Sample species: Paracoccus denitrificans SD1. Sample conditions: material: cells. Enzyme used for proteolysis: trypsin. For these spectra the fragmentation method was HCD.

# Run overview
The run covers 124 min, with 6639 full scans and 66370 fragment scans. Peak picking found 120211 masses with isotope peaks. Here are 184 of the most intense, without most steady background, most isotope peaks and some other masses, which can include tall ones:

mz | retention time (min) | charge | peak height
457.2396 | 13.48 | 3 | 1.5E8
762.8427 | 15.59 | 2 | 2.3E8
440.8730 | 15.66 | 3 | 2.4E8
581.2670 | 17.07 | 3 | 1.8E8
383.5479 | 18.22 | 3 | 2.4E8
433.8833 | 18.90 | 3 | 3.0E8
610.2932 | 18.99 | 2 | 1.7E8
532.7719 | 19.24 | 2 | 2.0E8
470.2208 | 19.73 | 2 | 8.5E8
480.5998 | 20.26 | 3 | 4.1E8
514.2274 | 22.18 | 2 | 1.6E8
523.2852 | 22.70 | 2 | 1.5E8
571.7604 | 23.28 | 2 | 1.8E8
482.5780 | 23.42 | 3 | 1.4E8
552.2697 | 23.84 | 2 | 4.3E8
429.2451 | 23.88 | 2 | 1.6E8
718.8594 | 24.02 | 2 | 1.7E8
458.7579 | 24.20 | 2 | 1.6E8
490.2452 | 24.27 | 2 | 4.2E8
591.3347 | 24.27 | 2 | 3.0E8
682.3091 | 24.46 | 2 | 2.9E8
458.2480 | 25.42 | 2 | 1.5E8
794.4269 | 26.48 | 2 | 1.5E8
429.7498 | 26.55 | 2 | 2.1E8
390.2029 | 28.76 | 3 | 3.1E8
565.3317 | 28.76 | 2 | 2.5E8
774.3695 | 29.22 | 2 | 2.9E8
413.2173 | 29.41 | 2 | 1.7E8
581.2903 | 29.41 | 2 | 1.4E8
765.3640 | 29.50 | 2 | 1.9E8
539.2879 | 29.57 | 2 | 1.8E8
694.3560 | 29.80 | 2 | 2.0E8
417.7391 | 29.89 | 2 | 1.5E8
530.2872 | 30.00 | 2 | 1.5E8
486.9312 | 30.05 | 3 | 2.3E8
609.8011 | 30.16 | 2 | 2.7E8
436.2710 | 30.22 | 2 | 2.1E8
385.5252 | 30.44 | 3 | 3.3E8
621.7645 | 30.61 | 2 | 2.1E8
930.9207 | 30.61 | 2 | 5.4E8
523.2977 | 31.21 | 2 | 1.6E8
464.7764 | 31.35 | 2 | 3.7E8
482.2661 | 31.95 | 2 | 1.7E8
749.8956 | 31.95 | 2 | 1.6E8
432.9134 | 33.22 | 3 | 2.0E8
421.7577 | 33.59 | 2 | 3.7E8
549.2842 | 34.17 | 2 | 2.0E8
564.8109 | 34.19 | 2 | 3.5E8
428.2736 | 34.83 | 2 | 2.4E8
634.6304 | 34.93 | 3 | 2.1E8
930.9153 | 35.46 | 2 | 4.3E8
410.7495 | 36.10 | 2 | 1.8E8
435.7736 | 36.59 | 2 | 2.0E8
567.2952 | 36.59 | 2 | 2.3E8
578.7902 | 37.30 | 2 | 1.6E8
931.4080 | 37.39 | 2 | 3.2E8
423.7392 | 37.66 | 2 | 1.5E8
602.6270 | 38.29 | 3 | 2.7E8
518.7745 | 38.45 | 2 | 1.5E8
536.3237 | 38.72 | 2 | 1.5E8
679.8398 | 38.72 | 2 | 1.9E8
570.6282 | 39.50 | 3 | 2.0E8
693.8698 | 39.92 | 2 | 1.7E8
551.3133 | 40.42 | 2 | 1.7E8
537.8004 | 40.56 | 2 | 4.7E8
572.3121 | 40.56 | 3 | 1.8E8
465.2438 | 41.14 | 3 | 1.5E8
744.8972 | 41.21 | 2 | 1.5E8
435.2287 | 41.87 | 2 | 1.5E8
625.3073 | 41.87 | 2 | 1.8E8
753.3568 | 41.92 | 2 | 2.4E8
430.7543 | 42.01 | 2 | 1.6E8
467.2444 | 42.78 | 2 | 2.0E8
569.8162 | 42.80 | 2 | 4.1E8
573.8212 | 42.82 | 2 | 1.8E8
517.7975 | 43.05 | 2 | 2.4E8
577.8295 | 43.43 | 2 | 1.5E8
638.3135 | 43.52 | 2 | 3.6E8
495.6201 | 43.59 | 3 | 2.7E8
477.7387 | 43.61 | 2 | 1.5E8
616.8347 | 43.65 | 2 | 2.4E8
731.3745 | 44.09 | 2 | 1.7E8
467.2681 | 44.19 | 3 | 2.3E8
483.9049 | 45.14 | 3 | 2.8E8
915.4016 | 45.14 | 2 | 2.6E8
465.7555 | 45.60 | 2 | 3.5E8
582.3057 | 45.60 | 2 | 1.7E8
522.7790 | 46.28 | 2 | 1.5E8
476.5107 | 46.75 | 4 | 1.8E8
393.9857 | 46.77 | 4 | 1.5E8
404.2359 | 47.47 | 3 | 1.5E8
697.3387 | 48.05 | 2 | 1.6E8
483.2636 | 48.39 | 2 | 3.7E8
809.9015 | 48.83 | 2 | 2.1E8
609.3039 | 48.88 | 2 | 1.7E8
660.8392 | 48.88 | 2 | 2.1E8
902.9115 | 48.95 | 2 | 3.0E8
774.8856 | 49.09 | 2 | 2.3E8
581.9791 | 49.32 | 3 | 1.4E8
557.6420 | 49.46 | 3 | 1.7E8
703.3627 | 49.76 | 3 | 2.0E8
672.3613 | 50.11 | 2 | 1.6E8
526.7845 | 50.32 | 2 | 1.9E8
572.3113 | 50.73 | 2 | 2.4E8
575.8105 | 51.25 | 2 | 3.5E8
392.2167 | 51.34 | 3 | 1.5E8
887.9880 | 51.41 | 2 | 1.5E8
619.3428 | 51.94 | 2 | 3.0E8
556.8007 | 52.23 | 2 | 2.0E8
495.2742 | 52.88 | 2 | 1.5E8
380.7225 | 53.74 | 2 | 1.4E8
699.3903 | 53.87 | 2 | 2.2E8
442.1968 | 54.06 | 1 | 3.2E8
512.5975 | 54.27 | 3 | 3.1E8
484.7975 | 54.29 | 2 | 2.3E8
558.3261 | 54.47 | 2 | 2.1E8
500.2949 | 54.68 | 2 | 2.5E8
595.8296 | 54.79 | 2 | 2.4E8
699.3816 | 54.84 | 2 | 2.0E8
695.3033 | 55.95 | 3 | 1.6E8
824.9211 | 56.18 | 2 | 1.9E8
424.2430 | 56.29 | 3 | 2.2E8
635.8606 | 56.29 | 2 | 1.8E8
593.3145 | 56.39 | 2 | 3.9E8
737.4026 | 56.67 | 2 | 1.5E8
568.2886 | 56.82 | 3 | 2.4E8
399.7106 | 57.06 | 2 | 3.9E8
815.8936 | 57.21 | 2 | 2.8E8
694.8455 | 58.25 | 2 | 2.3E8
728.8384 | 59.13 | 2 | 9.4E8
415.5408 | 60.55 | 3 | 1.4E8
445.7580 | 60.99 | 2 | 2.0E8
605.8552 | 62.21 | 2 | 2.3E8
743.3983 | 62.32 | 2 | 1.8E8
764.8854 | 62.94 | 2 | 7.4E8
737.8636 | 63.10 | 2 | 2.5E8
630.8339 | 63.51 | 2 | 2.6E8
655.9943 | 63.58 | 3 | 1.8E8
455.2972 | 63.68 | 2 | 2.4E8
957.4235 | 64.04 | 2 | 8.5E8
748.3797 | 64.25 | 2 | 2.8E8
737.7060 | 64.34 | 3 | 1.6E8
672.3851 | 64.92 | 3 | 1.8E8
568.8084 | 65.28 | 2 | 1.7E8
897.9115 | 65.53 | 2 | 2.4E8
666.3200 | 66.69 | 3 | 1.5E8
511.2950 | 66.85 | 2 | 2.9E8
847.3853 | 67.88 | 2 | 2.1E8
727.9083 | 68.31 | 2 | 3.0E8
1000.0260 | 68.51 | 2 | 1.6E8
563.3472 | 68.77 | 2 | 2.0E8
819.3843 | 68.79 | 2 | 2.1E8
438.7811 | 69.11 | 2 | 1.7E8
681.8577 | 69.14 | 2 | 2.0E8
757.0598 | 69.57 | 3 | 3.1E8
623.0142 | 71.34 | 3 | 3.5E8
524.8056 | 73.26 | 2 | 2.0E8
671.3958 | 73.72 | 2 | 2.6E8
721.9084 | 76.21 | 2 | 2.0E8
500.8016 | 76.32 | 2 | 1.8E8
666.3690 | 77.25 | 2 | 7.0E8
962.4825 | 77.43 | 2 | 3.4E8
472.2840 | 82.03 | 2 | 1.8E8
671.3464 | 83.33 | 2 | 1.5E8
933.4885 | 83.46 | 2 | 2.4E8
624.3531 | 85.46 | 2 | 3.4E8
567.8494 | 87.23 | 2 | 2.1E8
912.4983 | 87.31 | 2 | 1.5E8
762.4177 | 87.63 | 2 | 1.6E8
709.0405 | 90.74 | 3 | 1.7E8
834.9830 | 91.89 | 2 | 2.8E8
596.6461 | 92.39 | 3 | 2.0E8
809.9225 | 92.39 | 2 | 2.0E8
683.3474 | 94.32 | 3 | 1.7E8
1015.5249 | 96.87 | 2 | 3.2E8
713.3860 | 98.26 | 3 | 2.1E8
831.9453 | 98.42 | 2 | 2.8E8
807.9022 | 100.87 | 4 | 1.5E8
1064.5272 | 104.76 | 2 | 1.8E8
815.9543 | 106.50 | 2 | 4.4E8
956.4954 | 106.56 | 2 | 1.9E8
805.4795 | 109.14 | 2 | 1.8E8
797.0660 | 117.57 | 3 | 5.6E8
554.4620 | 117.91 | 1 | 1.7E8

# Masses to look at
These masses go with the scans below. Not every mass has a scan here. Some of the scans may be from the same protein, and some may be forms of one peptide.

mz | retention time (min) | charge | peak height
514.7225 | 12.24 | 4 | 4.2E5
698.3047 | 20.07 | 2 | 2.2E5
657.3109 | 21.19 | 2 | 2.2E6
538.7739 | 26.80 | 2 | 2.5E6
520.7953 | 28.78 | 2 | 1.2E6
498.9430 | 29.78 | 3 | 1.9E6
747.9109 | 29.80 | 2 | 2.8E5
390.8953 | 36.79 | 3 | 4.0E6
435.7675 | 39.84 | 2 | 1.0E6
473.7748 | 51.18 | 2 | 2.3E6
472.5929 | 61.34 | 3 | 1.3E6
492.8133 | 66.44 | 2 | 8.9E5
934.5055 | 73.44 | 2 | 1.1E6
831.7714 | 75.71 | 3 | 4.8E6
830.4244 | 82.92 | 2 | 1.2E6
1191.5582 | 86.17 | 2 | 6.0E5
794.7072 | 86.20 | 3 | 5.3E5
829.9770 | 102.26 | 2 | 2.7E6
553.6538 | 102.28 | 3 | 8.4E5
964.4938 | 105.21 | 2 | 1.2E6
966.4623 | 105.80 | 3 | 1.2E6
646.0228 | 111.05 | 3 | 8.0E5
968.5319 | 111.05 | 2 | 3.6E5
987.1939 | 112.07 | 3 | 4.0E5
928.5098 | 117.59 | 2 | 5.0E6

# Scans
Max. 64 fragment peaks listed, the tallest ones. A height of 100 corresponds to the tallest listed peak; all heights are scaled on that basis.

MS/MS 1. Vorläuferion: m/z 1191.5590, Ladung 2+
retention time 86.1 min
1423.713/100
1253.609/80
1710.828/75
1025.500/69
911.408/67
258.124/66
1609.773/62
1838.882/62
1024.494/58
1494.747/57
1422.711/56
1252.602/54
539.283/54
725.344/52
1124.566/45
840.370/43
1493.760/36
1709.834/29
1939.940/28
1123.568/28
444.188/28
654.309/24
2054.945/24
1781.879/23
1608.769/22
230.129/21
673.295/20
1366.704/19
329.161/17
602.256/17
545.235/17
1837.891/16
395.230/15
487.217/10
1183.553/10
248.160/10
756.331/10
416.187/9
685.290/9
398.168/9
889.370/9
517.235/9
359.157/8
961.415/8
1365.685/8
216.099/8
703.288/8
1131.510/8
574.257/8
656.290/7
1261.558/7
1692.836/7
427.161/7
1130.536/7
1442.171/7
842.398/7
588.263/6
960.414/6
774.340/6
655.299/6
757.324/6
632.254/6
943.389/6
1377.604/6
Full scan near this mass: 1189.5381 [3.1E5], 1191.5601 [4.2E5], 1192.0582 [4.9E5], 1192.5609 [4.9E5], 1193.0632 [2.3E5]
Ions assigned:
248.160  y2 +TK
395.230  y3 +F
539.283  y5 +GS
654.309  y6 +D
725.344  y7 +A
840.370  y8 +D
911.408  y9 +A
1024.494  y10 +L
1123.568  y11 +V
1252.602  y12 +E
1365.685  y13 +I
1422.711  y14 +G
1493.760  y15 +A
1608.769  y16 +D
1709.834  y17 +T
1837.891  y19 +GA
258.124  b2 +WA
329.161  b3 +A
444.188  b4 +D
545.235  b5 +T
602.256  b6 +G
673.295  b7 +A
774.340  b8 +T
889.370  b9 +D
960.414  b10 +A
756.331  b8-H2O
230.129  a2
574.257  a6
359.157  int(AADT)
1025.500  y10 isotope
1253.609  y12 isotope
First choice: WAADTGATDAGIEVLADADGSFTK
Match probability: 99%
Protein: Glutathione-dependent peroxiredoxin (Pden_2325, A1B4H2)

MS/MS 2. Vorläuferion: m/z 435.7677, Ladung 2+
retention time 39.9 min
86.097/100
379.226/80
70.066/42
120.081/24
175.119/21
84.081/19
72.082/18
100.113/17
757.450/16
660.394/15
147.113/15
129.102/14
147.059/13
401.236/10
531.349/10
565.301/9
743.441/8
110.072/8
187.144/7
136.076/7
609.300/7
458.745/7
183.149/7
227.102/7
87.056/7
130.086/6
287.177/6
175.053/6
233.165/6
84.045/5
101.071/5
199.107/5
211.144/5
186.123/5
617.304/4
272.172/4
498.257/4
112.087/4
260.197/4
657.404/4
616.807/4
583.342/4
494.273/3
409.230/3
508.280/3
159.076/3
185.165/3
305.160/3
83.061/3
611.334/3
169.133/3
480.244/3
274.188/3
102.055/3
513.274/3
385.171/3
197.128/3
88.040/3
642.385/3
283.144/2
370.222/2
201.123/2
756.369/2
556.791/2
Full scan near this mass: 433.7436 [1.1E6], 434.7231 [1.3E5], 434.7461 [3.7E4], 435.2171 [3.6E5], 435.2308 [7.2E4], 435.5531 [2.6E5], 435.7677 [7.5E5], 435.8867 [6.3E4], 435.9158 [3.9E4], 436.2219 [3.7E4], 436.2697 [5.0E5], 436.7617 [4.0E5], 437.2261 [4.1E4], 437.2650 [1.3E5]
Ions assigned:
147.113  y1 +K
260.197  y2 +L
531.349  y5 +GTL
660.394  y6 +E
757.450  y7 +P
379.226  y7^2
211.144  b2 +LP
498.257  b5 +EGT
611.334  b6 +L
129.102  y1-H2O
130.086  y1-NH3
642.385  y6-H2O
370.222  y7-H2O^2
480.244  b5-H2O
183.149  a2
583.342  a6
159.076  int(GT)
199.107  int(PE-CO)
227.102  int(PE)
385.171  int(PEGT)
70.066  immonium P
84.045  immonium E-H2O
84.081  immonium K-NH3
86.097  immonium L/I
102.055  immonium E
First choice: LPEGTLLK
Match probability: 99%
Protein: Glutathione-dependent peroxiredoxin (Pden_2325, A1B4H2)

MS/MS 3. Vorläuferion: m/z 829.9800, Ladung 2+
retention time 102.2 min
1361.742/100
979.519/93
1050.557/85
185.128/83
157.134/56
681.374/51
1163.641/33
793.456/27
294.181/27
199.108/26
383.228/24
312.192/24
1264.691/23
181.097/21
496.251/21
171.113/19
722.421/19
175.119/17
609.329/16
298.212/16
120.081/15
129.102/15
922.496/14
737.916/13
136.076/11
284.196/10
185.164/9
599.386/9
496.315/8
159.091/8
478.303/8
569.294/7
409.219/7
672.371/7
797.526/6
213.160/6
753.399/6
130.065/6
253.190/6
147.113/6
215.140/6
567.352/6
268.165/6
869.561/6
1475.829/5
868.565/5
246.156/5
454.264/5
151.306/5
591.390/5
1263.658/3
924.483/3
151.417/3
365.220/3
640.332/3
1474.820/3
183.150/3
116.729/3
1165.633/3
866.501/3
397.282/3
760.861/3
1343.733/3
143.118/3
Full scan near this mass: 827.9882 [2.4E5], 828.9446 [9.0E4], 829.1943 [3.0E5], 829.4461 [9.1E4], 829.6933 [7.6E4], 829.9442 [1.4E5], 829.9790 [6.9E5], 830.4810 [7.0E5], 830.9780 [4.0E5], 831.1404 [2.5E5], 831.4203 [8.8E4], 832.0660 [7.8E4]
Ions assigned:
175.119  y1 +R
246.156  y2 +A
409.219  y3 +Y
496.251  y4 +S
609.329  y5 +L
722.421  y6 +L
793.456  y7 +A
922.496  y8 +E
979.519  y9 +G
1050.557  y10 +A
1163.641  y11 +L
1264.691  y12 +T
1361.742  y13 +P
681.374  y13^2
1474.820  y14 +L
737.916  y14^2
185.128  b2 +AI
298.212  b3 +L
496.315  b5 +PT
866.501  b9
1343.733  y13-H2O
672.371  y13-H2O^2
478.303  b5-H2O
591.390  b6-H2O
157.134  a2
171.113  int(PT-CO)
181.097  int(PT-H2O)
199.108  int(PT)
215.140  int(TL)
294.181  int(LPT-H2O)
312.192  int(LPT)
383.228  int(PTLA)
569.294  int(PTLAGE)
136.076  immonium Y
First choice: AILPTLAGEALLSYAR
Match probability: 99%
Protein: Transcriptional regulator, LysR family (Pden_1020, A1B0T7)

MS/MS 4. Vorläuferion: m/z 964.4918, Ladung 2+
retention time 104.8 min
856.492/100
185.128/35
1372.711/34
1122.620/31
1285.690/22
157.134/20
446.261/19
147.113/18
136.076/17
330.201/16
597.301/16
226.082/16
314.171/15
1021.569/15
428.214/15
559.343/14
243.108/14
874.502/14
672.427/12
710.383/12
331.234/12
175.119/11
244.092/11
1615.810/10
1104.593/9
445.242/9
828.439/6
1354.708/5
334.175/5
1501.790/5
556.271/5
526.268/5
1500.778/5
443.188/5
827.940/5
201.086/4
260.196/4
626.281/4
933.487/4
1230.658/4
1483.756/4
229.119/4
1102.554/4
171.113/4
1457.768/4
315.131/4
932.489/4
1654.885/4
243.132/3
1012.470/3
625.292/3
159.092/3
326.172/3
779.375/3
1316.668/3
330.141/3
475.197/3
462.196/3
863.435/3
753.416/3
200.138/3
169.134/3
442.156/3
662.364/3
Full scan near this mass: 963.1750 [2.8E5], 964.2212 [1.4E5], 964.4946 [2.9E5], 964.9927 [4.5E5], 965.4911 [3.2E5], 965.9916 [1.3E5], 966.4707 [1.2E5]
Ions assigned: nothing assigned
First choice: not identified

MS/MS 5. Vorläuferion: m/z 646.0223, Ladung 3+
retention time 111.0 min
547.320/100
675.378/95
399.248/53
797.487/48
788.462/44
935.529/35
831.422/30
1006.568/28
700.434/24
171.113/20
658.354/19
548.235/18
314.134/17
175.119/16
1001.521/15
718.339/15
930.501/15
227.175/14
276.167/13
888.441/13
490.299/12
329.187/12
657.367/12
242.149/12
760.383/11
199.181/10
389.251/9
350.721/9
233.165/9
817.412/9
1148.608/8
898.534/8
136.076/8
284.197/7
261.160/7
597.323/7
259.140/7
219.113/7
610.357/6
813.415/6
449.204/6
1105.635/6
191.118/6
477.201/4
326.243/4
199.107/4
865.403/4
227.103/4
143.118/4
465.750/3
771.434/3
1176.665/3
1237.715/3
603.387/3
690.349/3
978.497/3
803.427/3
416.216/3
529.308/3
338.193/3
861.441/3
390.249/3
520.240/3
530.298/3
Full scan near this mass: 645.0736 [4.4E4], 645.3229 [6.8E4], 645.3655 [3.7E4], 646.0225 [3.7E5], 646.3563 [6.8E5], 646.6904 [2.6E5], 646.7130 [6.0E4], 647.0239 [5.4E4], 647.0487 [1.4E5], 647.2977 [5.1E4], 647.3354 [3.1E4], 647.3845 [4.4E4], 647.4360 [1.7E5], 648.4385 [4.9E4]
Ions assigned:
175.119  y1 +R
276.167  y2 +T
389.251  y3 +L
490.299  y4 +T
547.320  y5 +G
675.378  y6 +Q
338.193  y6^2
788.462  y7 +L
935.529  y8 +F
1006.568  y9 +A
1105.635  y10 +V
1176.665  y11 +A
171.113  b2 +IG
284.197  b3 +L
597.323  b6 +PTD
760.383  b7 +Y
831.422  b8 +A
930.501  b9 +V
1001.521  b10 +A
1148.608  b11 +F
259.140  y2-NH3
529.308  y5-H2O
530.298  y5-NH3
657.367  y6-H2O
658.354  y6-NH3
329.187  y6-H2O^2
771.434  y7-NH3
813.415  b8-H2O
143.118  a2
803.427  a8
191.118  int(AF-CO)
199.107  int(PT)
219.113  int(AF)
233.165  int(FL-CO)
242.149  int(LQ)
261.160  int(FL)
314.134  int(PTD)
449.204  int(DYAV)
477.201  int(PTDY)
548.235  int(PTDYA)
136.076  immonium Y
First choice: IGLPTDYAVAFLQGTLTR
Match probability: 99%
Protein: Transcriptional regulator, LysR family (Pden_1020, A1B0T7)
Probable second peptide in the scan: LLVLDFPELTPPTLITR, 3+, precursor 646.72. Ions: b2 227.175, b3 326.243, y6 700.434, y7 797.487, y8 898.534, y11 1237.715

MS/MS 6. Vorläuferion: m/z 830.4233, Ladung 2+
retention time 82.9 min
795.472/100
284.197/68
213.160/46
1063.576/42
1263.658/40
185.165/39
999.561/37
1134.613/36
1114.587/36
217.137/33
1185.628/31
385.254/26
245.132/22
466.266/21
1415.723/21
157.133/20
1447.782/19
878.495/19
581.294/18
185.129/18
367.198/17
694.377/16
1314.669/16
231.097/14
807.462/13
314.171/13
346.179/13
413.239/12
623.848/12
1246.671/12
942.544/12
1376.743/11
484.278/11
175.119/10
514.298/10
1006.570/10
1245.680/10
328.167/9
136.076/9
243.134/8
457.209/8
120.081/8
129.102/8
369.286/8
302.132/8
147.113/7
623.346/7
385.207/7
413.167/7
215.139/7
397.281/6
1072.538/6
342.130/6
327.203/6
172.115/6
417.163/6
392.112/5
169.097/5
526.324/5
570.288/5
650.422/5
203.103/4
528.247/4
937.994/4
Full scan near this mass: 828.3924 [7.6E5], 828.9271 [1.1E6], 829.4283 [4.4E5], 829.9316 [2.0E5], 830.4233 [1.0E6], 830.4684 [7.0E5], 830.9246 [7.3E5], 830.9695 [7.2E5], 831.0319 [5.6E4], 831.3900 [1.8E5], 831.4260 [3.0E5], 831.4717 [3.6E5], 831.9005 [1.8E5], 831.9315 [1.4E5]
Ions assigned:
175.119  y1 +R
385.254  y3 +PL
514.298  y4 +E
795.472  y7 +PAL
942.544  y8 +F
999.561  y9 +G
1114.587  y10 +D
1185.628  y11 +A
1314.669  y12 +E
1415.723  y13 +T
245.132  b2 +ML
346.179  b3 +T
328.167  b3-H2O
457.209  b4-H2O
528.247  b5-H2O
217.137  a2
314.171  int(ALE)
417.163  int(TEAD)
120.081  immonium F
First choice: MLTEADGFPALEPLR
Match probability: 99%
Protein: Transcriptional regulator, LysR family (Pden_1020, A1B0T7)
Probable second peptide in the scan: VIAIEAGQAIIDVGYK, 2+, precursor 830.47. Ions: y1 147.113, b2 213.160, b3 284.197, y3 367.198, b4 397.281, y4 466.266, b5 526.324, y5 581.294, y6 694.377, y7 807.462, y8 878.495, y10 1063.576, y11 1134.613, y12 1263.658, y13 1376.743, y14 1447.782

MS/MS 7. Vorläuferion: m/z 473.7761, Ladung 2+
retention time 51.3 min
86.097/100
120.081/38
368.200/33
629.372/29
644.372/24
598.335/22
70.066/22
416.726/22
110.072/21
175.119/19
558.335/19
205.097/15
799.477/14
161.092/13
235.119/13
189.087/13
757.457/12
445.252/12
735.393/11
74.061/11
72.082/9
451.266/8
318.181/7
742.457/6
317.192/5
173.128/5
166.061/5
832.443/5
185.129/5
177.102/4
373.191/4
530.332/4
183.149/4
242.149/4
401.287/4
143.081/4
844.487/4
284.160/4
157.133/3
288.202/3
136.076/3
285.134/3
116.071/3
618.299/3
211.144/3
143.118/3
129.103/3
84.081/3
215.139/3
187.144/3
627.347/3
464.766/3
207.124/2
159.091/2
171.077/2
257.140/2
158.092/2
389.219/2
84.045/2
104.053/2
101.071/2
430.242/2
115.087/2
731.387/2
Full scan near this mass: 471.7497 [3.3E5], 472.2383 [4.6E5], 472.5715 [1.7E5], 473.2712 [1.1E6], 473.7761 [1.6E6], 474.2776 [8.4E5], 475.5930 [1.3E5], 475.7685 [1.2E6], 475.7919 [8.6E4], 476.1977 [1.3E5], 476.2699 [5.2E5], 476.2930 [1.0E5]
Ions assigned:
175.119  y1 +R
317.192  y3 +AA
445.252  y4 +Q
558.335  y5 +L
629.372  y6 +A
742.457  y7 +L
799.477  y8 +G
205.097  b2 +FG
318.181  b3 +L
389.219  b4 +A
158.092  y1-NH3
177.102  a2
464.766  p-H2O^2
115.087  int(AA-CO)
143.081  int(AA)
157.133  int(LA-CO)
185.129  int(LA)
242.149  int(LQ)
84.045  immonium Q-NH3
86.097  immonium L/I
101.071  immonium Q
120.081  immonium F
First choice: FGLALQAAR
Match probability: 99%
Protein: Amino acid/amide ABC transporter membrane protein 2, HAAT family (Pden_5097, A1BCB3)
Probable second peptide in the scan: TSINELLR, 2+, precursor 473.27. Ions: b2 189.087, y2 288.202, y3 401.287, y4 530.332, y5 644.372, y6 757.457, y7 844.487

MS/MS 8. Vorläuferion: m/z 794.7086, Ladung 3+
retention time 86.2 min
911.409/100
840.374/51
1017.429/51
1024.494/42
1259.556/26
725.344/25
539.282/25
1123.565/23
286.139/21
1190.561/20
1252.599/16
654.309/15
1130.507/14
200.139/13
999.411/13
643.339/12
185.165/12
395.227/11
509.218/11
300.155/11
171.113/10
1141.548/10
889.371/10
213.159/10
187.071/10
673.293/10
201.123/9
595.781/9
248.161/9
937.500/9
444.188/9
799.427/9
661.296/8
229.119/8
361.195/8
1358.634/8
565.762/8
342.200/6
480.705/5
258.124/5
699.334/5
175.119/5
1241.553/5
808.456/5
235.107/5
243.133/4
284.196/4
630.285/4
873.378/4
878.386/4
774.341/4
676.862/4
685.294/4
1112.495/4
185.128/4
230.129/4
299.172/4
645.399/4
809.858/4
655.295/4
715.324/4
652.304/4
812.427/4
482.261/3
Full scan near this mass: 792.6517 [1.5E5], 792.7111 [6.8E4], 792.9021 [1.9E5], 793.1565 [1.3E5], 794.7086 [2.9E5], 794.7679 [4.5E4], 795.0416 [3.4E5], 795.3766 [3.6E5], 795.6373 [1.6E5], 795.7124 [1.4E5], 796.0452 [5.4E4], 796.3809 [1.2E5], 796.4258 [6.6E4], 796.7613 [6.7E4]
The same neutral mass as scan 1, at another charge and at about the same time. Recurring here: that scan's y5, y6, y7, y8, y9, y10, y11 and y12.
Ions assigned:
248.161  y2 +TK
395.227  y3 +F
482.261  y4 +S
539.282  y5 +G
654.309  y6 +D
725.344  y7 +A
840.374  y8 +D
911.409  y9 +A
1024.494  y10 +L
1123.565  y11 +V
1252.599  y12 +E
258.124  b2 +WA
444.188  b4 +AD
673.293  b7 +TGA
774.341  b8 +T
889.371  b9 +D
1017.429  b11 +AG
1130.507  b12 +I
1259.556  b13 +E
1358.634  b14 +V
999.411  b11-H2O
1112.495  b12-H2O
1241.553  b13-H2O
230.129  a2
171.113  int(GI)
185.128  int(LA)
185.165  int(VL-CO)
187.071  int(AD)
201.123  int(EV-CO)
213.159  int(VL)
229.119  int(EV)
235.107  int(SF)
243.133  int(IE)
284.196  int(VLA)
300.155  int(GIE)
342.200  int(IEV)
First choice: WAADTGATDAGIEVLADADGSFTK
Match probability: 98%
Protein: Glutathione-dependent peroxiredoxin (Pden_2325, A1B4H2)

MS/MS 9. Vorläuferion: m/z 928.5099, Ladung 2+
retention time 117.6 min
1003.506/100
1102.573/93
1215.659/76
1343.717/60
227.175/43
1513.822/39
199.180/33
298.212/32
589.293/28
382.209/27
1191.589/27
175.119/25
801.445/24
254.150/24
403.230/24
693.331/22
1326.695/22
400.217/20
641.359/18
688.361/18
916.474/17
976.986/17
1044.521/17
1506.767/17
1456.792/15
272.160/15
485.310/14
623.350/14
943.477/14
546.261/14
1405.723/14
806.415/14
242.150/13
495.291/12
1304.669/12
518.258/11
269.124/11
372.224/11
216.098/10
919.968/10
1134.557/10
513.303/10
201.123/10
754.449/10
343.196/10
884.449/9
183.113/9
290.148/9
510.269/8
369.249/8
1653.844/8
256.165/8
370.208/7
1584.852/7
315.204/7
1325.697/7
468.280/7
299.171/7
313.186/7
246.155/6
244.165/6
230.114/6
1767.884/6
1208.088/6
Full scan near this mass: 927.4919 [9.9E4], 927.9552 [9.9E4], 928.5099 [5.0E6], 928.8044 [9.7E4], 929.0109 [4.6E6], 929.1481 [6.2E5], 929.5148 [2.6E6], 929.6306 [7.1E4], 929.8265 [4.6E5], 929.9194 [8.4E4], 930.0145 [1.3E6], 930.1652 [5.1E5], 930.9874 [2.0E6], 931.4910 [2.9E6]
Ions assigned:
175.119  y1 +R
290.148  y2 +D
403.230  y3 +L
518.258  y4 +D
589.293  y5 +A
688.361  y6 +V
801.445  y7 +L
916.474  y8 +D
1003.506  y9 +S
1102.573  y10 +V
1215.659  y11 +L
1343.717  y12 +Q
1456.792  y13 +L
1513.822  y14 +G
1584.852  y15 +A
201.123  b2 +LS
272.160  b3 +A
343.196  b4 +A
400.217  b5 +G
513.303  b6 +L
641.359  b7 +Q
754.449  b8 +L
1325.697  y12-H2O
1326.695  y12-NH3
183.113  b2-H2O
254.150  b3-H2O
382.209  b5-H2O
495.291  b6-H2O
623.350  b7-H2O
244.165  a3
315.204  a4
372.224  a5
485.310  a6
230.114  int(SAA)
242.150  int(LQ)
299.171  int(GLQ)
313.186  int(AAGL)
370.208  int(AGLQ)
First choice: LSAAGLQLVSDLVADLDR
Match probability: 99%
Protein: Transcriptional regulator, LysR family (Pden_1020, A1B0T7)

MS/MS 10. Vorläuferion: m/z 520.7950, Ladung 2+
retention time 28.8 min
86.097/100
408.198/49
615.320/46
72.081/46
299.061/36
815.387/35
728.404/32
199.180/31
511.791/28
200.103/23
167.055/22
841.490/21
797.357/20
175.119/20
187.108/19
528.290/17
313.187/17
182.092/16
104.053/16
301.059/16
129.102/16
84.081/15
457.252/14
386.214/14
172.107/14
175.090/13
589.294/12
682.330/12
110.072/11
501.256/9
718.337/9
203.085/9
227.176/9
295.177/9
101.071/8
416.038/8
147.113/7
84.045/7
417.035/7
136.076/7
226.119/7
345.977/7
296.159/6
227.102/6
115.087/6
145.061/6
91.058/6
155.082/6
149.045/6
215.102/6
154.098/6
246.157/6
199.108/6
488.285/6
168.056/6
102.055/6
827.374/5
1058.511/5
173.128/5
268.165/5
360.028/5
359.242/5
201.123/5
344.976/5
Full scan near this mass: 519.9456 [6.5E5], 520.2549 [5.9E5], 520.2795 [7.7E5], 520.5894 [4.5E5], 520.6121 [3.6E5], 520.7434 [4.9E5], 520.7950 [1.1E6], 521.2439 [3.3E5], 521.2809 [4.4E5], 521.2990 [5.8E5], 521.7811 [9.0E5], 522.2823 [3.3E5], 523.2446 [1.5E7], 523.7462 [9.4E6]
Ions assigned:
175.119  y1 +R
386.214  y4 +GPG
457.252  y5 +A
528.290  y6 +A
615.320  y7 +S
728.404  y8 +L
841.490  y9 +I
200.103  b2 +QA
313.187  b3 +I
182.092  b2-H2O
295.177  b3-H2O
296.159  b3-NH3
101.071  a1
172.107  a2
511.791  p-H2O^2
155.082  int(GP)
173.128  int(LS-CO)
199.180  int(IL-CO)
201.123  int(LS)
226.119  int(AGP)
227.176  int(IL)
84.045  immonium Q-NH3
86.097  immonium L/I
First choice: QAILSAAGPGR
Match probability: 99%
Protein: Beta-lactamase domain protein (Pden_1772, A1B2X5)

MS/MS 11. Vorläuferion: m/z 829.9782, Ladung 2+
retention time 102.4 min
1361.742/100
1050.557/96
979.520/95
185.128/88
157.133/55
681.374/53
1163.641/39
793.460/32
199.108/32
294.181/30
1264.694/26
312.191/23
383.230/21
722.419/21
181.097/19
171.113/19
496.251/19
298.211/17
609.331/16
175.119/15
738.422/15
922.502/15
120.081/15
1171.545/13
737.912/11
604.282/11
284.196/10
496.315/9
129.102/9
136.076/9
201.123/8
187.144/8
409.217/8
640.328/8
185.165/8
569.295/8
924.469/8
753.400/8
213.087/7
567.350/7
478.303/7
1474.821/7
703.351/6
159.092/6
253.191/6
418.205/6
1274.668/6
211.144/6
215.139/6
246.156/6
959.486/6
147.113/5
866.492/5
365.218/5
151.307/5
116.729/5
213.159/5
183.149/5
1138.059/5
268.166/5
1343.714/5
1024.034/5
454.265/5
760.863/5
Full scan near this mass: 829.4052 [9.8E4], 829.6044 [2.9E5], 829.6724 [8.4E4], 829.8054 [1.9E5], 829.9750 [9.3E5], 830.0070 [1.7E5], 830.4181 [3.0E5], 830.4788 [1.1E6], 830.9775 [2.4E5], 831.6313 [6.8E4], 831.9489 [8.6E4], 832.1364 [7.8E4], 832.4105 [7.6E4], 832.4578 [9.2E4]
The same precursor as scan 3 and at about the same time. The peaks in common include scan 3's y9, y10, y11, y12, y13, y13^2, y14 and y14^2.
Ions assigned:
175.119  y1 +R
246.156  y2 +A
409.217  y3 +Y
496.251  y4 +S
609.331  y5 +L
722.419  y6 +L
793.460  y7 +A
922.502  y8 +E
979.520  y9 +G
1050.557  y10 +A
1163.641  y11 +L
1264.694  y12 +T
1361.742  y13 +P
681.374  y13^2
1474.821  y14 +L
737.912  y14^2
185.128  b2 +AI
298.211  b3 +L
496.315  b5 +PT
866.492  b9
478.303  b5-H2O
157.133  a2
171.113  int(PT-CO)
181.097  int(PT-H2O)
183.149  int(LP-CO)
187.144  int(TL-CO)
199.108  int(PT)
201.123  int(LS)
211.144  int(LP)
215.139  int(TL)
294.181  int(LPT-H2O)
312.191  int(LPT)
383.230  int(PTLA)
569.295  int(PTLAGE)
136.076  immonium Y
First choice: AILPTLAGEALLSYAR
Match probability: 99%
Protein: Transcriptional regulator, LysR family (Pden_1020, A1B0T7)

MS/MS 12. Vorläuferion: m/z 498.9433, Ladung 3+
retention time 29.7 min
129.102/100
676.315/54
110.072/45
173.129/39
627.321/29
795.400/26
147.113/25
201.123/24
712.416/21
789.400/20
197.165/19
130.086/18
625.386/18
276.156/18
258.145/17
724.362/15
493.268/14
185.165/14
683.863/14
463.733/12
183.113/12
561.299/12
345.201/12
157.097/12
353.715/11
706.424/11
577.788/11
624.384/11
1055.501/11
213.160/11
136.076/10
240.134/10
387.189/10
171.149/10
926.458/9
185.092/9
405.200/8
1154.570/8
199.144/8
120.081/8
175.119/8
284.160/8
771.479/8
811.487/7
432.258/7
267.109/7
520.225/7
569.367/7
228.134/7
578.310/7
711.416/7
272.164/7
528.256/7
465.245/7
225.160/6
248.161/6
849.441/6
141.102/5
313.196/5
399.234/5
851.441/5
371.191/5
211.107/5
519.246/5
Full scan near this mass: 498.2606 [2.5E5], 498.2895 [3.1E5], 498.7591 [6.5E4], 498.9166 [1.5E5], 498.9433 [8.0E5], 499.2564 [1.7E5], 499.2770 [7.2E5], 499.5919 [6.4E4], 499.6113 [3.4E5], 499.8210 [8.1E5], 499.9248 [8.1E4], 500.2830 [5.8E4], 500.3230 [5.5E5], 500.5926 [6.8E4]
Ions assigned:
147.113  y1 +K
276.156  y2 +E
405.200  y3 +E
520.225  y4 +D
676.315  y6 +GV
789.400  y7 +L
926.458  y8 +H
463.733  y8^2
1055.501  y9 +E
528.256  y9^2
1154.570  y10 +V
577.788  y10^2
627.321  y11^2 +V
683.863  y12^2 +I
569.367  b5
706.424  b6 +H
353.715  b6^2
129.102  y1-H2O
130.086  y1-NH3
258.145  y2-H2O
387.189  y3-H2O
519.246  y9-H2O^2
225.160  b2-NH3
345.201  b6-NH3^2
493.268  p-NH3^3
157.097  int(GV)
171.149  int(VV-CO)
185.165  int(IV-CO)
199.144  int(VV)
213.160  int(IV)
267.109  int(EH)
465.245  int(VVEH)
110.072  immonium H
First choice: KIVVEHLGVDEEK
Match probability: 99%
Protein: Acyl carrier protein (acpP, A1B2X1)
Probable second peptide in the scan: SPVSPLAPAR, 2+, precursor 497.79. Ions: y1 175.119, b2 185.092, b3 284.160, b4 371.191, y6 624.384, y7 711.416

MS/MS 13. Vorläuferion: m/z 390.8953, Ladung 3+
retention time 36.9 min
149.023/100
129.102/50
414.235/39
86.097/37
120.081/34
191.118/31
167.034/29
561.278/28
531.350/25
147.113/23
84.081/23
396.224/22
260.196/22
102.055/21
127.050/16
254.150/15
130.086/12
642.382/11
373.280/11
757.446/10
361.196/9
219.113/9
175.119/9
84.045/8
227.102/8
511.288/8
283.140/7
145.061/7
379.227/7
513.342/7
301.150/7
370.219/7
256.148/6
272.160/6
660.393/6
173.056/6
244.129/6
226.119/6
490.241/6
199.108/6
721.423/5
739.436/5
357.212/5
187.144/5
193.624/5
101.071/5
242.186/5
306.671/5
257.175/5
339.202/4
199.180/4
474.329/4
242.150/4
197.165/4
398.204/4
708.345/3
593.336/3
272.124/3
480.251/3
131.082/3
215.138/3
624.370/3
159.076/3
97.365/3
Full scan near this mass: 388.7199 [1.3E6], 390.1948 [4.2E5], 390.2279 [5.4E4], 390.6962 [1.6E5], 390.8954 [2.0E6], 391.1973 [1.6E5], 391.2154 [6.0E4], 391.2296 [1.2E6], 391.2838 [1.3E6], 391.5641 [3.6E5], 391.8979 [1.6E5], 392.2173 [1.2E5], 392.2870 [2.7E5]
Relative to scan 2, this peptide measures about 300.14 Da heavier. Recurring here: scan 2's y1, y2, y5, y6, y7 and y7^2. Moved by the same mass: scan 2's b2 to 511.288 (b5 here).
Ions assigned:
147.113  y1 +K
260.196  y2 +L
373.280  y3 +L
187.144  y3^2
474.329  y4 +T
531.350  y5 +G
660.393  y6 +E
757.446  y7 +P
379.227  y7^2
173.056  b2 +GD
301.150  b3 +K
414.235  b4 +L
511.288  b5 +P
256.148  b5^2
129.102  y1-H2O
130.086  y1-NH3
242.186  y2-H2O
513.342  y5-H2O
257.175  y5-H2O^2
642.382  y6-H2O
739.436  y7-H2O
370.219  y7-H2O^2
283.140  b3-H2O
396.224  b4-H2O
199.108  b4-NH3^2
145.061  a2
254.150  int(GTL-H2O)
272.160  int(GTL)
357.212  int(DKL)
84.045  immonium E-H2O
84.081  immonium K-NH3
86.097  immonium L/I
102.055  immonium E
First choice: GDKLPEGTLLK
Match probability: 99%
Protein: Glutathione-dependent peroxiredoxin (Pden_2325, A1B4H2)

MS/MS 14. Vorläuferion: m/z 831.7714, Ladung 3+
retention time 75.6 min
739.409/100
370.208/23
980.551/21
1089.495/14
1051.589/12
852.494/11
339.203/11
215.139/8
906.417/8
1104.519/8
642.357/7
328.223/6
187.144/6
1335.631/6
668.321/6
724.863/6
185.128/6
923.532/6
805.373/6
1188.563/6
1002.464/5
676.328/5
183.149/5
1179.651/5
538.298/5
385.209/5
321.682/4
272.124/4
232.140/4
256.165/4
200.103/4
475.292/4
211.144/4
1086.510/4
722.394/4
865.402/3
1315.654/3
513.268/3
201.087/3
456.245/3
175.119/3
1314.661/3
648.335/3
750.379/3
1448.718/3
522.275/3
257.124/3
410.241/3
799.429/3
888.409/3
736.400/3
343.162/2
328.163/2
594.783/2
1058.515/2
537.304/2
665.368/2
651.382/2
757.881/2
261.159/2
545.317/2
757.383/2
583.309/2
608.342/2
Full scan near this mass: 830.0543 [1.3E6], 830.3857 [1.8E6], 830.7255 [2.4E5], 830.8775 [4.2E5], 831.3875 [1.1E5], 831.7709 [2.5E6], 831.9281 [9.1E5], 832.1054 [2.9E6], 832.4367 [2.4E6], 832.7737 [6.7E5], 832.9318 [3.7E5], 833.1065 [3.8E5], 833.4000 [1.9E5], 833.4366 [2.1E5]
Ions assigned: nothing assigned
First choice: unknown

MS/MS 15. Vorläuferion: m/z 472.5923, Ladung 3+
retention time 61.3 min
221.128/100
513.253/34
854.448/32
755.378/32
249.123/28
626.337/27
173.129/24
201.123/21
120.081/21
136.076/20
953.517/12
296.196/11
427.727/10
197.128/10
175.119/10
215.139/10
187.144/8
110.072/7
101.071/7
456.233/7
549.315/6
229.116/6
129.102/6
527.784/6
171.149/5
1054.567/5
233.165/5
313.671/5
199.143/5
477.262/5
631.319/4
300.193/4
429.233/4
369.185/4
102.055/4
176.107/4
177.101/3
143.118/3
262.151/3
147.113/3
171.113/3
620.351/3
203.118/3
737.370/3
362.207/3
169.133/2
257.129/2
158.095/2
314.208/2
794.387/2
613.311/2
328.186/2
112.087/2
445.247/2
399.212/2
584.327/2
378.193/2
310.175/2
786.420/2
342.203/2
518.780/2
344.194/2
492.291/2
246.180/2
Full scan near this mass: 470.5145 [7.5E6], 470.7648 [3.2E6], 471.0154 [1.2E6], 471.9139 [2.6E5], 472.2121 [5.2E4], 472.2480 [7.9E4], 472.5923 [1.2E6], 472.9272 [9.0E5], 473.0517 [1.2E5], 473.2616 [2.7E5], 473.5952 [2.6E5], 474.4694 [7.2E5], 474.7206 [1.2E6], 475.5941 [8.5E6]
Ions assigned:
175.119  y1 +R
262.151  y2 +S
399.212  y3 +H
456.233  y4 +G
513.253  y5 +G
257.129  y5^2
626.337  y6 +L
313.671  y6^2
755.378  y7 +E
378.193  y7^2
854.448  y8 +V
427.727  y8^2
953.517  y9 +V
477.262  y9^2
1054.567  y10 +T
527.784  y10^2
584.327  y11^2 +I
249.123  b2 +TF
362.207  b3 +I
158.095  y1-NH3
737.370  y7-H2O
369.185  y7-H2O^2
518.780  y10-H2O^2
344.194  b3-H2O
445.247  b4-H2O
221.128  a2
143.118  int(LG-CO)
171.113  int(LG)
171.149  int(VV-CO)
173.129  int(TV-CO)
187.144  int(IT-CO)
197.128  int(IT-H2O)
199.143  int(VV)
201.123  int(TV)
215.139  int(IT)
296.196  int(ITV-H2O)
300.193  int(TVV)
310.175  int(VVE-H2O)
314.208  int(ITV)
328.186  int(VVE)
342.203  int(VEL)
429.233  int(TVVE)
102.055  immonium E
110.072  immonium H
112.087  immonium R-NH3
120.081  immonium F
First choice: TFITVVELGGHSR
Match probability: 99%
Protein: Transcriptional regulator, LysR family (Pden_1020, A1B0T7)

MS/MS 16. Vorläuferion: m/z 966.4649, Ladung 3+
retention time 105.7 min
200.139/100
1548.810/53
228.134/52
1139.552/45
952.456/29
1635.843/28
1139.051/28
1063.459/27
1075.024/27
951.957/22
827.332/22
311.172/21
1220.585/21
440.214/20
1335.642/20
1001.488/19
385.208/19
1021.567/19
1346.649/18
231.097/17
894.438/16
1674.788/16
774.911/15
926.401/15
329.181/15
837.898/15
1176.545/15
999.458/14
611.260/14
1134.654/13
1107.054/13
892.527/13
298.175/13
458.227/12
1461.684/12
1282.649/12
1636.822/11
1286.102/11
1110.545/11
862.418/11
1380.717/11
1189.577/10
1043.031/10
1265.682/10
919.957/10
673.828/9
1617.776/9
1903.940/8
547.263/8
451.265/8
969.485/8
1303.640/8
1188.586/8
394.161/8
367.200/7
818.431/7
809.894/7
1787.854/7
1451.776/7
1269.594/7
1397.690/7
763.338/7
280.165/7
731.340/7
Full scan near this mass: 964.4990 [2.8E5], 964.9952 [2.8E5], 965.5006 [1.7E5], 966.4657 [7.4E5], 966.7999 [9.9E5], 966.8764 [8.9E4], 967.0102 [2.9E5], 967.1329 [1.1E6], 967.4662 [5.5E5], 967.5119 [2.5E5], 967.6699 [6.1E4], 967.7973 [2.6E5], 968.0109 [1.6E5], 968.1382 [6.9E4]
Ions assigned: nothing assigned
First choice: no peptide assigned

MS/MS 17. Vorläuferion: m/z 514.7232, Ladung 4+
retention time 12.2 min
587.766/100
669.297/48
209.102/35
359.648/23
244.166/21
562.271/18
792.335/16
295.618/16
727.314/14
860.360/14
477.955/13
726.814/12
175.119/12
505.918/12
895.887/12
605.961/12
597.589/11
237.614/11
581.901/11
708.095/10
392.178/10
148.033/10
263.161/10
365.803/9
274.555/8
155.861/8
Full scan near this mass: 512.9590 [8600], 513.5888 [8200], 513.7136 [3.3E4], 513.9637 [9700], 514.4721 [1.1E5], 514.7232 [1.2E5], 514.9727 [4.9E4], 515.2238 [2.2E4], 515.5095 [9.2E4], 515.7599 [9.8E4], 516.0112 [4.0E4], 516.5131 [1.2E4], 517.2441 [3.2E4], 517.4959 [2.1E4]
Ions assigned: nothing assigned
First choice: no peptide assigned

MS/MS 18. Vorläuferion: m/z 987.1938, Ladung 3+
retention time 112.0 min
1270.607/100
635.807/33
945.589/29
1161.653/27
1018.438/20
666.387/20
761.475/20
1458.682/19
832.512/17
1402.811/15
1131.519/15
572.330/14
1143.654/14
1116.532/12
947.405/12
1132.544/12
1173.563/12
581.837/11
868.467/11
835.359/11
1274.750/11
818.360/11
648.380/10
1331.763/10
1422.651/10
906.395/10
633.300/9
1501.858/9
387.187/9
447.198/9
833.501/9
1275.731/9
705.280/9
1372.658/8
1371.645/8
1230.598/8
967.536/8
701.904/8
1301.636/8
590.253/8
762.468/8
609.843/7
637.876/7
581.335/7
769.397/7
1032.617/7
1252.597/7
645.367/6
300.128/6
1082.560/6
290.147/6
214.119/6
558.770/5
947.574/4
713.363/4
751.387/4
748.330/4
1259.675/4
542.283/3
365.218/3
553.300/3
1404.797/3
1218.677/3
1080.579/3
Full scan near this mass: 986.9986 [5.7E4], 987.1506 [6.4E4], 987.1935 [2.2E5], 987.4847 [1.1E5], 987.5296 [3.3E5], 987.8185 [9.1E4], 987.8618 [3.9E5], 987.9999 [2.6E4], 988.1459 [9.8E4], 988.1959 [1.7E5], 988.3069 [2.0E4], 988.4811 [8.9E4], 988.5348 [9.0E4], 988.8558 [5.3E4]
Ions assigned:
300.128  y3 +SGH
447.198  y4 +F
633.300  y6 +SV
748.330  y7 +D
835.359  y8 +S
906.395  y9 +A
1116.532  y11 +PI
558.770  y11^2
1173.563  y12 +G
1270.607  y13 +P
635.807  y13^2
1371.645  y14 +T
1458.682  y15 +S
214.119  b2 +NV
648.380  b6
761.475  b7 +I
832.512  b8 +A
945.589  b9 +L
1032.617  b10 +S
1161.653  b11 +E
581.335  b11^2
1274.750  b12 +L
637.876  b12^2
1331.763  b13 +G
666.387  b13^2
1402.811  b14 +A
701.904  b14^2
1501.858  b15 +V
1252.597  y13-H2O
1143.654  b11-H2O
572.330  b11-H2O^2
365.218  int(PGPI)
387.187  int(SELG)
1372.658  y14 isotope
First choice: NVLAHLIALSELGAVSTPGPIASDSVFSGH
Match probability: 90%
Protein: Beta-lactamase domain protein (Pden_1772, A1B2X5)

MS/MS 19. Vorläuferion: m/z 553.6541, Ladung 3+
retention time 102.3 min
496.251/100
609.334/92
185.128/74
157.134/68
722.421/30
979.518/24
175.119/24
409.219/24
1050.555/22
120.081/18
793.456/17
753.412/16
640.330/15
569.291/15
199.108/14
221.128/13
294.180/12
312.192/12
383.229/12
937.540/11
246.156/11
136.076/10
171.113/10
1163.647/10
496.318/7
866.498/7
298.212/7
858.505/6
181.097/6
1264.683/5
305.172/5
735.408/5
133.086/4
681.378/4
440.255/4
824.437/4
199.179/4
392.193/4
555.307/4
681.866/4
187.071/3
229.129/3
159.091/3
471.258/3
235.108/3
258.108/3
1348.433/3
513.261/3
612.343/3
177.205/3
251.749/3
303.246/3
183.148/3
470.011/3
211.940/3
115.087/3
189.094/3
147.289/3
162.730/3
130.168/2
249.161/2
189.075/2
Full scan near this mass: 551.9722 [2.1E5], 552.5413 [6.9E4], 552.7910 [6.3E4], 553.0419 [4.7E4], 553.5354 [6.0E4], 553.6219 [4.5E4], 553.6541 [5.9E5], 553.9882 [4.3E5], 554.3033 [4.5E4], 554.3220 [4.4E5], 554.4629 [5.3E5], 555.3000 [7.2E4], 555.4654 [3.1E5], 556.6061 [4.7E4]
Same neutral mass as scan 11, at another charge and at about the same time. The peaks in common include scan 11's y5, y6, y7, y9, y10, y11, y12 and y13^2.
Ions assigned:
175.119  y1 +R
246.156  y2 +A
409.219  y3 +Y
496.251  y4 +S
609.334  y5 +L
305.172  y5^2
722.421  y6 +L
793.456  y7 +A
979.518  y9 +GE
1050.555  y10 +A
1163.647  y11 +L
1264.683  y12 +T
681.378  y13^2 +P
185.128  b2 +AI
298.212  b3 +L
496.318  b5 +PT
866.498  b9
937.540  b10 +A
229.129  y2-NH3
392.193  y3-NH3
157.134  a2
171.113  int(PT-CO)
181.097  int(PT-H2O)
187.071  int(GE)
199.108  int(PT)
235.108  int(YA)
258.108  int(AGE)
294.180  int(LPT-H2O)
312.192  int(LPT)
383.229  int(PTLA)
569.291  int(PTLAGE)
136.076  immonium Y
First choice: AILPTLAGEALLSYAR
Match probability: 99%
Protein: Transcriptional regulator, LysR family (Pden_1020, A1B0T7)

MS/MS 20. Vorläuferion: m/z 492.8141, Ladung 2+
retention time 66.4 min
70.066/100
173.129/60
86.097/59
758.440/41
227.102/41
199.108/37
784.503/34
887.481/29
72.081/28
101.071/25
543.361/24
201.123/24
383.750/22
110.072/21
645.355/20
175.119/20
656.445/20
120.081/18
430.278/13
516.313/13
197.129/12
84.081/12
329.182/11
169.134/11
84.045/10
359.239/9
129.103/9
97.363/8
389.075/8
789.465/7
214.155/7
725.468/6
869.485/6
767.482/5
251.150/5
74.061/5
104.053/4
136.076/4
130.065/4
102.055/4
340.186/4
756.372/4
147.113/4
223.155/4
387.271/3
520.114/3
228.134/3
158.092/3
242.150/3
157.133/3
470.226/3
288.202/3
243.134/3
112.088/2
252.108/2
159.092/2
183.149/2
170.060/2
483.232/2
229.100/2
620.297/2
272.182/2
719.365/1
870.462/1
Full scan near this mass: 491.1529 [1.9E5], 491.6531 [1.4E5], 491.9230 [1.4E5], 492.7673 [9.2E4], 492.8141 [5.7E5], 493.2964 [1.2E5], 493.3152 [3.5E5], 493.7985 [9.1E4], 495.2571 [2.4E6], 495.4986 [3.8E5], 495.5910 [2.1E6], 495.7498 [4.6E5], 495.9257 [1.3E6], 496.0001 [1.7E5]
Ions assigned:
175.119  y1 +R
288.202  y2 +L
359.239  y3 +A
430.278  y4 +A
543.361  y5 +L
272.182  y5^2
656.445  y6 +I
784.503  y7 +Q
201.123  b2 +TV
329.182  b3 +Q
158.092  y1-NH3
767.482  y7-NH3
74.061  a1
173.129  a2
72.081  immonium V
84.045  immonium Q-NH3
86.097  immonium L/I
101.071  immonium Q
112.088  immonium R-NH3
First choice: TVQILAALR
Match probability: 99%
Protein: Beta-lactamase domain protein (Pden_1772, A1B2X5)

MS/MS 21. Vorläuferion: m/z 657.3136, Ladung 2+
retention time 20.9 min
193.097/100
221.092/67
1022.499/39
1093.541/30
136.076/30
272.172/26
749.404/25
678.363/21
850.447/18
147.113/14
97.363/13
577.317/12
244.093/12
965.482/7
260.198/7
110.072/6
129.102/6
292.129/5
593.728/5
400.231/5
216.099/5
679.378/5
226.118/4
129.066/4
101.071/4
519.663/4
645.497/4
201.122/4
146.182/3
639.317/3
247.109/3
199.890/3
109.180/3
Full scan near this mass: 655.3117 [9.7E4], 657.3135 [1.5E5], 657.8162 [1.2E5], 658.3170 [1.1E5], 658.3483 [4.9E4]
Ions assigned: nothing assigned
First choice: none found

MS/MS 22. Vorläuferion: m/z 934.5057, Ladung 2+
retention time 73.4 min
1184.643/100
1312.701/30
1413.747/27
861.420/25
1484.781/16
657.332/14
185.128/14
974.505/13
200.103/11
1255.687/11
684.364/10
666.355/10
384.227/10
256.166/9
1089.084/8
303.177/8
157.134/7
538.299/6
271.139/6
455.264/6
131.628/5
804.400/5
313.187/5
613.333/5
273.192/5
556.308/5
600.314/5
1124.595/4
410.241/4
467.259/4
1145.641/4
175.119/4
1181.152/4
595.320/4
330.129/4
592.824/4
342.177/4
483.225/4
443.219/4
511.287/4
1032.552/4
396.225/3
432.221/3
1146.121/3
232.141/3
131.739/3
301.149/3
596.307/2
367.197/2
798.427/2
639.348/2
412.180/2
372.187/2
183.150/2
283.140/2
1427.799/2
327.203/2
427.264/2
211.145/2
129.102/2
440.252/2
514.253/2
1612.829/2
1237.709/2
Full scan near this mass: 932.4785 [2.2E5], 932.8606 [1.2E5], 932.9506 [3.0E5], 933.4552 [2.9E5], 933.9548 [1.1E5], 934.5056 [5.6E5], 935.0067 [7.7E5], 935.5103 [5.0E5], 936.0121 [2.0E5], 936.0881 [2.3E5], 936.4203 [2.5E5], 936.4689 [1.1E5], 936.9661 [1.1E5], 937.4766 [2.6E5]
Ions assigned:
175.119  y1 +R
232.141  y2 +G
303.177  y3 +A
432.221  y4 +E
600.314  y6 +PA
657.332  y7 +G
804.400  y8 +F
861.420  y9 +G
974.505  y10 +L
1184.643  y12 +PI
592.824  y12^2
1255.687  y13 +A
1312.701  y14 +G
1413.747  y15 +T
1484.781  y16 +A
185.128  b2 +AL
256.166  b3 +A
384.227  b4 +Q
455.264  b5 +A
556.308  b6 +T
613.333  b7 +G
684.364  b8 +A
367.197  b4-NH3
538.299  b6-H2O
595.320  b7-H2O
596.307  b7-NH3
666.355  b8-H2O
157.134  a2
427.264  a5
183.150  int(PI-CO)
200.103  int(AQ)
211.145  int(PI)
271.139  int(AQA)
283.140  int(QAT-H2O)
301.149  int(QAT)
313.187  int(LAQ)
372.187  int(AQAT)
First choice: ALAQATGAPILGFGPAEAGR
Match probability: 99%
Protein: Beta-lactamase domain protein (Pden_1772, A1B2X5)

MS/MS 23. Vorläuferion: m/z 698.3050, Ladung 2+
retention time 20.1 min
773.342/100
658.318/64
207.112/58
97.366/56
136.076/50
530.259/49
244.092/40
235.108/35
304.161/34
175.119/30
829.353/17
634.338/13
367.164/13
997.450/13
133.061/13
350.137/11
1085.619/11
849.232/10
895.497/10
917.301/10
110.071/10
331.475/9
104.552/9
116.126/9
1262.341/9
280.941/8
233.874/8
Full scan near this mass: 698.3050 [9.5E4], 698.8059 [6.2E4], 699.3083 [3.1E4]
Ions assigned: nothing assigned
First choice: not identified

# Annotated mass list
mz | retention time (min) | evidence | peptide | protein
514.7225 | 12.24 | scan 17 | no label | -
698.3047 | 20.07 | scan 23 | no label | -
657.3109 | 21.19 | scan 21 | no label | -
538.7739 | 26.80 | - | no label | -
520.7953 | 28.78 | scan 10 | QAILSAAGPGR | Beta-lactamase domain protein (A1B2X5)
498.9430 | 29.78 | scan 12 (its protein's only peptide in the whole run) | KIVVEHLGVDEEK | acpP (rests on one peptide)
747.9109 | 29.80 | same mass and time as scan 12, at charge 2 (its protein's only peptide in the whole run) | KIVVEHLGVDEEK | acpP (rests on one peptide)
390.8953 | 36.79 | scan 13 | GDKLPEGTLLK | Glutathione-dependent peroxiredoxin (A1B4H2)
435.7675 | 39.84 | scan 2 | LPEGTLLK | Glutathione-dependent peroxiredoxin (A1B4H2)
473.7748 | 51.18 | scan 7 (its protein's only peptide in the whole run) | FGLALQAAR | Amino acid/amide ABC transporter membrane protein 2, HAAT family (A1BCB3) (rests on one peptide)
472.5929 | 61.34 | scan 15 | TFITVVELGGHSR | Transcriptional regulator, LysR family (A1B0T7)
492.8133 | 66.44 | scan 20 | TVQILAALR | Beta-lactamase domain protein (A1B2X5)
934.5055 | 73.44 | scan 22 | ALAQATGAPILGFGPAEAGR | Beta-lactamase domain protein (A1B2X5)
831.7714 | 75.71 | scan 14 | no label | -
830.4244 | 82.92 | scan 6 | MLTEADGFPALEPLR | Transcriptional regulator, LysR family (A1B0T7)
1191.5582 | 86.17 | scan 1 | WAADTGATDAGIEVLADADGSFTK | Glutathione-dependent peroxiredoxin (A1B4H2)
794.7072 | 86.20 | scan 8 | WAADTGATDAGIEVLADADGSFTK | Glutathione-dependent peroxiredoxin (A1B4H2)
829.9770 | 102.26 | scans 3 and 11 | AILPTLAGEALLSYAR | Transcriptional regulator, LysR family (A1B0T7)
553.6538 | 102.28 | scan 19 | AILPTLAGEALLSYAR | Transcriptional regulator, LysR family (A1B0T7)
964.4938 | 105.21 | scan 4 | no label | -
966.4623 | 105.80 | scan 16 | no label | -
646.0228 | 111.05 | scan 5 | IGLPTDYAVAFLQGTLTR | Transcriptional regulator, LysR family (A1B0T7)
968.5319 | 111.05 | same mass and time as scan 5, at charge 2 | IGLPTDYAVAFLQGTLTR | Transcriptional regulator, LysR family (A1B0T7)
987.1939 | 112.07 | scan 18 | NVLAHLIALSELGAVSTPGPIASDSVFSGH | Beta-lactamase domain protein (A1B2X5)
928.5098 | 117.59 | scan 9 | LSAAGLQLVSDLVADLDR | Transcriptional regulator, LysR family (A1B0T7)

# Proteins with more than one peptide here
- Scans 1, 2, 8 and 13: 3 peptides of Glutathione-dependent peroxiredoxin (Pden_2325, A1B4H2). These scans cover residues 14-24 and 93-116 of its 168 residues.
- Scans 3, 5, 6, 9, 11, 15 and 19: 5 peptides of Transcriptional regulator, LysR family (Pden_1020, A1B0T7). These scans cover residues 14-26, 60-75, 99-116, 246-260 and 270-287 of its 297 residues.
- Scans 10, 18, 20 and 22: 4 peptides of Beta-lactamase domain protein (Pden_1772, A1B2X5). These scans cover residues 48-58, 77-96, 224-232 and 259-288 of its 288 residues.